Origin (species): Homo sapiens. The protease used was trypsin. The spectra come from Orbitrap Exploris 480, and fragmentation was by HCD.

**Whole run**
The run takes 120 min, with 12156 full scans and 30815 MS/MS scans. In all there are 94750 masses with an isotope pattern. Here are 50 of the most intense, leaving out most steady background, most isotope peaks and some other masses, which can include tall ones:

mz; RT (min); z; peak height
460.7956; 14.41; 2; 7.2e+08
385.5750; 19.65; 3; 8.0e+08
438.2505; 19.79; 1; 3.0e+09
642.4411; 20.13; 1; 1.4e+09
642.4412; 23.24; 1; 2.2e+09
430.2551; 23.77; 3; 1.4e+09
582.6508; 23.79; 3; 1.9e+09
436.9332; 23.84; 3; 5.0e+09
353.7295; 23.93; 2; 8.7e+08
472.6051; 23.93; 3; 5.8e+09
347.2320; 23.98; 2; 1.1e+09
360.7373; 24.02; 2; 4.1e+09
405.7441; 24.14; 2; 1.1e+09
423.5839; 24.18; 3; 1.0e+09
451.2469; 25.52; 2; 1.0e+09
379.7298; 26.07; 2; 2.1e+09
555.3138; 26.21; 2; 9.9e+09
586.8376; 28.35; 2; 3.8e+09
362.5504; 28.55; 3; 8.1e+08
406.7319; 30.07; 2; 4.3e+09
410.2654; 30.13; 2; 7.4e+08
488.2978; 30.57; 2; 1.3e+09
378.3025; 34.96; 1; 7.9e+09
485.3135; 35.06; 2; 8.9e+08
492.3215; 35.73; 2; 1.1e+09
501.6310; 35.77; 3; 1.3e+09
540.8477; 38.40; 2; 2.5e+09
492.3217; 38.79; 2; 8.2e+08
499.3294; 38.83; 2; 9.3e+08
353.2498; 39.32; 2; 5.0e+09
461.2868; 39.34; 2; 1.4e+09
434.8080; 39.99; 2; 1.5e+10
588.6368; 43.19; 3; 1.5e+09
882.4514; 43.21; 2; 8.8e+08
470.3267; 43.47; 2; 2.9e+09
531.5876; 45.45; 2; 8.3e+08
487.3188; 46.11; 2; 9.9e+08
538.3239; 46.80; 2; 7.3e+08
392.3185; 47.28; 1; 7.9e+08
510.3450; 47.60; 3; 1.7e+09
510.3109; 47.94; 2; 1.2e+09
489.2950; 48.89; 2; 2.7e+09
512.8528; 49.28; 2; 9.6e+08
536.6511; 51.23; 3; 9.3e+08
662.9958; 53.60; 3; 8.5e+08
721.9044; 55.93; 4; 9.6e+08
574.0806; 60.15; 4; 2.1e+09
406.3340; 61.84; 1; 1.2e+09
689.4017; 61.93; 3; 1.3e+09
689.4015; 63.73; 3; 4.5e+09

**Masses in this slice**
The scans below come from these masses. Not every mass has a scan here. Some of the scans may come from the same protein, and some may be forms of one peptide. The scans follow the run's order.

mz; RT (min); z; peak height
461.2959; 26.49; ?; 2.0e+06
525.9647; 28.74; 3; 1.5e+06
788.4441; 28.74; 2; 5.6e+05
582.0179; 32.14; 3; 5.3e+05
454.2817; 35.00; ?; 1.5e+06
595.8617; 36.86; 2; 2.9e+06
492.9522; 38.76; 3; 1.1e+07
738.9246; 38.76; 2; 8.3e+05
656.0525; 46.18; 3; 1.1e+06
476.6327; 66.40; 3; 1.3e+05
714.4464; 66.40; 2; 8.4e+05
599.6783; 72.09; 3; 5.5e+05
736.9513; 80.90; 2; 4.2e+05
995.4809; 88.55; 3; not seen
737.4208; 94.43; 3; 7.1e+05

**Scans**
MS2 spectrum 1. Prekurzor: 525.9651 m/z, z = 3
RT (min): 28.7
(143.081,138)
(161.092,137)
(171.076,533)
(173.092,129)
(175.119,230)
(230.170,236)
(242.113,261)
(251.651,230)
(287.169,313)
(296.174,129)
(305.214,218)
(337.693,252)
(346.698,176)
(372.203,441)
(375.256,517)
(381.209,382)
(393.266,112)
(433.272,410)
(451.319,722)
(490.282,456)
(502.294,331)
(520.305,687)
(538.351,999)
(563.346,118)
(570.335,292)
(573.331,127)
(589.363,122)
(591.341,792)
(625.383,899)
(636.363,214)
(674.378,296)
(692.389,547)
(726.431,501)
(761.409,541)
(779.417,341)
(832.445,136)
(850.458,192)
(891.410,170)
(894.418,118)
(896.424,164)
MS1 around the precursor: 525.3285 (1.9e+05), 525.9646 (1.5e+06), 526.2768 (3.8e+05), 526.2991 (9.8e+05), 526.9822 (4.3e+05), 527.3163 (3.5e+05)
Peptide: [TMTpro]-QSATSATSSK[TMTpro] (0.99)
From: Inositol 1,4,5-trisphosphate-gated calcium channel ITPR2 (ITPR2, Q14571) (or a close relative)
Explained peaks: 173.092 internal-AT; 305.214 cleaved tag; 433.272 b1; 451.319 y1; 502.294 b2-H2O; 520.305 b2; 538.351 y2; 563.346 a3; 573.331 b3-H2O; 591.341 b3; 625.383 y3; 674.378 b4-H2O; 692.389 b4; 726.431 y4; 761.409 b5-H2O; 779.417 b5; 832.445 b6-H2O; 850.458 b6

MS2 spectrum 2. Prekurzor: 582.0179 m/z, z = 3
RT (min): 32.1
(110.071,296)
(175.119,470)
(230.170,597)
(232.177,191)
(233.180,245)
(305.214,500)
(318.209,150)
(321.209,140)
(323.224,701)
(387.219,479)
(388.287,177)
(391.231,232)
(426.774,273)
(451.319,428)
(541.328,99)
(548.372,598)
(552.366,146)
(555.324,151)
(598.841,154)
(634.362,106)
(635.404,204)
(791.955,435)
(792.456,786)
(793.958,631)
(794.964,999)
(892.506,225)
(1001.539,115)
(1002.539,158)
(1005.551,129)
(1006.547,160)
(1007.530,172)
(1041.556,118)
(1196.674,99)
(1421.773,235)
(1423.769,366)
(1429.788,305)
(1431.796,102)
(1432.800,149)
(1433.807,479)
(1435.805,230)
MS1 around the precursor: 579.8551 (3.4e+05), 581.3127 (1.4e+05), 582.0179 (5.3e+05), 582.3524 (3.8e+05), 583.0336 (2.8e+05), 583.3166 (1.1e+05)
Peptide: [TMTpro]-K[TMTpro]DQESPK[TMTpro] (0.99)
From: Phosphatidylinositol 3,4,5-trisphosphate 5-phosphatase 1 (INPP5D, Q92835)
Explained peaks: 305.214 cleaved tag; 318.209 y3++; 426.774 b2++; 451.319 y1; 548.372 y2; 555.324 b4++; 598.841 b5++; 635.404 y3; 892.506 y5; 1007.530 y6; 1196.674 b5

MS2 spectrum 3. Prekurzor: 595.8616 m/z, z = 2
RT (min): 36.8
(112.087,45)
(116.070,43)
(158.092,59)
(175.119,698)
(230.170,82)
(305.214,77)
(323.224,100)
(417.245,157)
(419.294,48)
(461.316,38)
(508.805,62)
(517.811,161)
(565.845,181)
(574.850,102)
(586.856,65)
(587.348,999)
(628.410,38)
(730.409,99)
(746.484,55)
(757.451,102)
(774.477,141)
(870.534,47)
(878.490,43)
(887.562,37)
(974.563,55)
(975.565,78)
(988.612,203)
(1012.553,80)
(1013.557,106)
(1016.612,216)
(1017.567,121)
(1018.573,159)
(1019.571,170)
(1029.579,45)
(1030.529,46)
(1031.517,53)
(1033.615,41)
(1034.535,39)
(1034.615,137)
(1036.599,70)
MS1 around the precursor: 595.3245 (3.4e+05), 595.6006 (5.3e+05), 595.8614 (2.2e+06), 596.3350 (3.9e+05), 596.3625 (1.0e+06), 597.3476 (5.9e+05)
Peptide: [TMTpro]-RLAELER (0.75)
From: EMILIN-1 (EMILIN1, Q9Y6C2) (or a close relative), if the peptide is right
Explained peaks: 112.087 immonium R-NH3; 158.092 y1-NH3; 175.119 y1; 305.214 cleaved tag; 417.245 y3; 461.316 b1; 508.805 b6++; 586.856 precursor-H2O++; 587.348 precursor-NH3++; 628.410 b3-NH3; 730.409 y6; 746.484 a4; 757.451 b4-NH3; 774.477 b4; 870.534 b5-NH3; 887.562 b5; 988.612 a6; 1016.612 b6

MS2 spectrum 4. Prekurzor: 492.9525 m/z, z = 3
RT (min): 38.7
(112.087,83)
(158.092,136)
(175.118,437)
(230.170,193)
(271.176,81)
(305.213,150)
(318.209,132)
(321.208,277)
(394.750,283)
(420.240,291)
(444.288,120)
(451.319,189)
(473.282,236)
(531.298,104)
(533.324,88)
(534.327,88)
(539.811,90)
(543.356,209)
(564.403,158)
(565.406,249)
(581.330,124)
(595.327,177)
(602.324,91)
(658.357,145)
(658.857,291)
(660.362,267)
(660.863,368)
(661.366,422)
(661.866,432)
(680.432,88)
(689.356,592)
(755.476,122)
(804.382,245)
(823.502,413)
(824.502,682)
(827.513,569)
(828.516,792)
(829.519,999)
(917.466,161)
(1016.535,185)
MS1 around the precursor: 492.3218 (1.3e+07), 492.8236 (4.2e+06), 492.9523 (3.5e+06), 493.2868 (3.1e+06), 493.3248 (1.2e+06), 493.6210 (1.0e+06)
Peptide: [TMTpro]-RVLDSEGQLR (0.99)
From: EMILIN-1 (EMILIN1, Q9Y6C2)
Explained peaks: 112.087 immonium R-NH3; 158.092 y1-NH3; 175.118 y1; 271.176 y2-NH3; 305.213 cleaved tag; 394.750 b4++; 473.282 y4; 531.298 b7++; 543.356 b2-NH3; 595.327 b8++; 602.324 y5; 689.356 y6; 804.382 y7; 917.466 y8; 1016.535 y9

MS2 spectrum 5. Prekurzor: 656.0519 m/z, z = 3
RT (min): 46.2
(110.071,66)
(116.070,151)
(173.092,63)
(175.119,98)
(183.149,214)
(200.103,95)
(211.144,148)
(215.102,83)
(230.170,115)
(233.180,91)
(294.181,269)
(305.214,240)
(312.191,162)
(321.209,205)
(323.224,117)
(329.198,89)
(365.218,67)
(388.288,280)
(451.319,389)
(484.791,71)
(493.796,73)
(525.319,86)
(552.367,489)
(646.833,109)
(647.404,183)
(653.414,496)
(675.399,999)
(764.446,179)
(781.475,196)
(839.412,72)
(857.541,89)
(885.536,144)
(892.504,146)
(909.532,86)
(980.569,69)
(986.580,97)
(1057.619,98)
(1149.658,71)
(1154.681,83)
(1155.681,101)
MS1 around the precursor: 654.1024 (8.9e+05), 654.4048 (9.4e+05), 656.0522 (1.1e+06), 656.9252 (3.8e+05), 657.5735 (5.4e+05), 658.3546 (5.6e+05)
Peptide: [TMTpro]-SPPAPRFPLM[Oxidation]TK[TMTpro] (0.90)
From: Otogelin (OTOG, Q6ZRI0)
Explained peaks: 305.214 cleaved tag; 451.319 y1; 552.367 y2; 892.504 y5-NH3; 909.532 y5; 1057.619 b7; 1154.681 b8; 1155.681 b8 iso1

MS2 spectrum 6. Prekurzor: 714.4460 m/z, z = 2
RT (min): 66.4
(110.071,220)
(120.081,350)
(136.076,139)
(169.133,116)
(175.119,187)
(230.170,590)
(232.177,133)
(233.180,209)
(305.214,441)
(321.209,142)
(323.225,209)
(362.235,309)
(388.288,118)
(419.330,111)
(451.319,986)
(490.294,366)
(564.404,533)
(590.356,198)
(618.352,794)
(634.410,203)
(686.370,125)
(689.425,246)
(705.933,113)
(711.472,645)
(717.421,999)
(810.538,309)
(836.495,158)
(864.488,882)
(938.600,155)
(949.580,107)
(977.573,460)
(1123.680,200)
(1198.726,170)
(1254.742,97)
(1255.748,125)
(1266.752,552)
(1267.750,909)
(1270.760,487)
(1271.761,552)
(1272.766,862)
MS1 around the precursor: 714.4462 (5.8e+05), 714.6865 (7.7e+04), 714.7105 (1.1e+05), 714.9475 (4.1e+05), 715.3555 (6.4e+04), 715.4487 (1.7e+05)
Peptide: [TMTpro]-GQQVFLK[TMTpro] (0.99)
From: Cytoplasmic aconitate hydratase (ACO1, P21399) (or a close relative)
Explained peaks: 120.081 immonium F; 305.214 cleaved tag; 362.235 b1; 451.319 y1; 490.294 b2; 564.404 y2; 590.356 a3; 618.352 b3; 689.425 a4; 705.933 precursor-NH3++; 711.472 y3; 717.421 b4; 810.538 y4; 836.495 a5; 864.488 b5; 938.600 y5; 949.580 a6; 977.573 b6

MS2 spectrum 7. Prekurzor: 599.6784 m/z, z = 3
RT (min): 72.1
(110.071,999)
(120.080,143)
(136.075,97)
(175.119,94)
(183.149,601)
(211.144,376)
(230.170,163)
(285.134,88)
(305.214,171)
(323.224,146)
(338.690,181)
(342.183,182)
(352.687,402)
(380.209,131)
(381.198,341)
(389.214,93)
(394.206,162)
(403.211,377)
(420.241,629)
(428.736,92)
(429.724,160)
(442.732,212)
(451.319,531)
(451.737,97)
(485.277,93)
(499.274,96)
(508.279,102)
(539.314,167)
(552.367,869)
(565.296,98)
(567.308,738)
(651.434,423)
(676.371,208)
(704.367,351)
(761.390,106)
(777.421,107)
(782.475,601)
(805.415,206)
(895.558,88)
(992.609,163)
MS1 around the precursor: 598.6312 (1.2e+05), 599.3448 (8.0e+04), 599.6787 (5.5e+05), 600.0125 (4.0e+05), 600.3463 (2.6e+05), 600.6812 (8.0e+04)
Peptide: [TMTpro]-DFHTPIMVTK[TMTpro] (0.99)
From: PDZ and LIM domain protein 2 (PDLIM2, Q96JY6)
Explained peaks: 110.071 immonium H; 120.080 immonium F; 183.149 internal-PI-CO; 211.144 internal-PI; 285.134 internal-FH; 305.214 cleaved tag; 342.183 internal-PIM; 352.687 b3++; 394.206 b4-H2O++; 403.211 b4++; 420.241 b1; 442.732 b5-H2O++; 451.319 y1; 451.737 b5++; 499.274 b6-H2O++; 508.279 b6++; 539.314 a2; 552.367 y2; 567.308 b2; 651.434 y3; 676.371 a3; 704.367 b3; 777.421 a4; 782.475 y4; 805.415 b4; 895.558 y5; 992.609 y6

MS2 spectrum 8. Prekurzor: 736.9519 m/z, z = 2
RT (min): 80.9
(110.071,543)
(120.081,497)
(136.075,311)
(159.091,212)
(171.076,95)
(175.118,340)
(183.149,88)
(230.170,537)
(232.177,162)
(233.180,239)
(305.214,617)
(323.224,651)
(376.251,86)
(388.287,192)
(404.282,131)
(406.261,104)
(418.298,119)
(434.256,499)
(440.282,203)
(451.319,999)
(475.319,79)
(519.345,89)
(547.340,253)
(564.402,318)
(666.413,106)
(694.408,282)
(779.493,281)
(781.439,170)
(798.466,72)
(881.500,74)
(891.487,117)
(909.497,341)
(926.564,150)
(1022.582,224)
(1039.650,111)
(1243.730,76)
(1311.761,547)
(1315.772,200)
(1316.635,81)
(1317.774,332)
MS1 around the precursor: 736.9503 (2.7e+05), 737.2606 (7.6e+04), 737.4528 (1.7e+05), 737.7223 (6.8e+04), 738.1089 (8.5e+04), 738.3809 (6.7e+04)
Peptide: [TMTpro]-ELFSQIK[TMTpro] (0.99)
From: Thiol S-methyltransferase TMT1B (TMT1B, Q6UX53)
Explained peaks: 120.081 immonium F; 305.214 cleaved tag; 406.261 a1; 434.256 b1; 451.319 y1; 519.345 a2; 547.340 b2; 564.402 y2; 666.413 a3; 694.408 b3; 779.493 y4; 781.439 b4; 881.500 a5; 891.487 b5-H2O; 909.497 b5; 926.564 y5; 1022.582 b6; 1039.650 y6

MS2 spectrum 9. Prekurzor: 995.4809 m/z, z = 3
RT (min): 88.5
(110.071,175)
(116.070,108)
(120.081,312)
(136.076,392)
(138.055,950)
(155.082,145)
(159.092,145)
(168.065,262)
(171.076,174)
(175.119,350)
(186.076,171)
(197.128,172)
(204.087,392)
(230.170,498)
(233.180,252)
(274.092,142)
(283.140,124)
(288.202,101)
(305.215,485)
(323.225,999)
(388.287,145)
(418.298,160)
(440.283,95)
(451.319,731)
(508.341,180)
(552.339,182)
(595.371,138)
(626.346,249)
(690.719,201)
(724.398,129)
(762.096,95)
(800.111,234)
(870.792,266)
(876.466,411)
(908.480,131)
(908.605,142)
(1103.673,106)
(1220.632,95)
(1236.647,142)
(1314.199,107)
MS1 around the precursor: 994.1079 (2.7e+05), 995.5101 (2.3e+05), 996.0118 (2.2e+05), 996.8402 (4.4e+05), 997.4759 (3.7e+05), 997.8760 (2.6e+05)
Peptide: no confident match

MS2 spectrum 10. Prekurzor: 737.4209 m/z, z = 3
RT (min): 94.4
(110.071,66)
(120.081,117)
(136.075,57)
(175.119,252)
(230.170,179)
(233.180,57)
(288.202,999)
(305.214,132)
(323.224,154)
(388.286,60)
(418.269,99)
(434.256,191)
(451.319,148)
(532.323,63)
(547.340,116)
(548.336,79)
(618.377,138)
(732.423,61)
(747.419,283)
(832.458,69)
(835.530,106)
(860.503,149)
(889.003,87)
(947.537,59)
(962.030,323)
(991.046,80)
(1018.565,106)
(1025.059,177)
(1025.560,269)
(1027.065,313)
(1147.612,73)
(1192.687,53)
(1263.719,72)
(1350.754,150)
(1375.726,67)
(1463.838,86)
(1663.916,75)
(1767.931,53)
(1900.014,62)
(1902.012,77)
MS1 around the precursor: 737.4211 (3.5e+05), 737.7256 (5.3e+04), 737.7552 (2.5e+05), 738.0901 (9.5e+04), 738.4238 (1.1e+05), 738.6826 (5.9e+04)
Peptide: [TMTpro]-ELAELSAELDK[TMTpro]DLR (0.99)
From: Vinexin (SORBS3, O60504)
Explained peaks: 175.119 y1; 288.202 y2; 305.214 cleaved tag; 418.269 y4++; 434.256 b1; 532.323 y6++; 547.340 b2; 548.336 internal-DK[TMTpro]; 618.377 b3; 732.423 y10++; 747.419 b4; 832.458 y12++; 835.530 y4; 860.503 b5; 889.003 y13++; 947.537 b6; 962.030 b12++; 1018.565 b7; 1147.612 b8; 1192.687 y7; 1263.719 y8; 1350.754 y9; 1375.726 b10; 1463.838 y10; 1663.916 y12

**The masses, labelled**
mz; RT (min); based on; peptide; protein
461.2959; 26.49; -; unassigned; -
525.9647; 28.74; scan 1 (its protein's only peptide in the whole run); [TMTpro]-QSATSATSSK[TMTpro]; ITPR2 (or a close relative) (rests on one peptide)
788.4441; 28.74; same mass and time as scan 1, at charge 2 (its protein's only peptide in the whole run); [TMTpro]-QSATSATSSK[TMTpro]; ITPR2 (or a close relative) (rests on one peptide)
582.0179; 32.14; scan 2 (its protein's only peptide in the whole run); [TMTpro]-K[TMTpro]DQESPK[TMTpro]; INPP5D (rests on one peptide)
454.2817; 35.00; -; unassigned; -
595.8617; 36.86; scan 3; [TMTpro]-RLAELER (uncertain); EMILIN1 (or a close relative), if the peptide is right
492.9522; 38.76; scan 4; [TMTpro]-RVLDSEGQLR; EMILIN1
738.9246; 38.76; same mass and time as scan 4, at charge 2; [TMTpro]-RVLDSEGQLR; EMILIN1
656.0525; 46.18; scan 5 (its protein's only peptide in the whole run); [TMTpro]-SPPAPRFPLM[Oxidation]TK[TMTpro]; OTOG (rests on one peptide)
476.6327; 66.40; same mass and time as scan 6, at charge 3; [TMTpro]-GQQVFLK[TMTpro]; ACO1 (or a close relative)
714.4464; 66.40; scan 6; [TMTpro]-GQQVFLK[TMTpro]; ACO1 (or a close relative)
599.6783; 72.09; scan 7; [TMTpro]-DFHTPIMVTK[TMTpro]; PDLIM2
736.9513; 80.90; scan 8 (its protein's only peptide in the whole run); [TMTpro]-ELFSQIK[TMTpro]; TMT1B (rests on one peptide)
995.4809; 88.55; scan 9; unassigned; -
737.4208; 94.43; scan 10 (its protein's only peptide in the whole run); [TMTpro]-ELAELSAELDK[TMTpro]DLR; SORBS3 (rests on one peptide)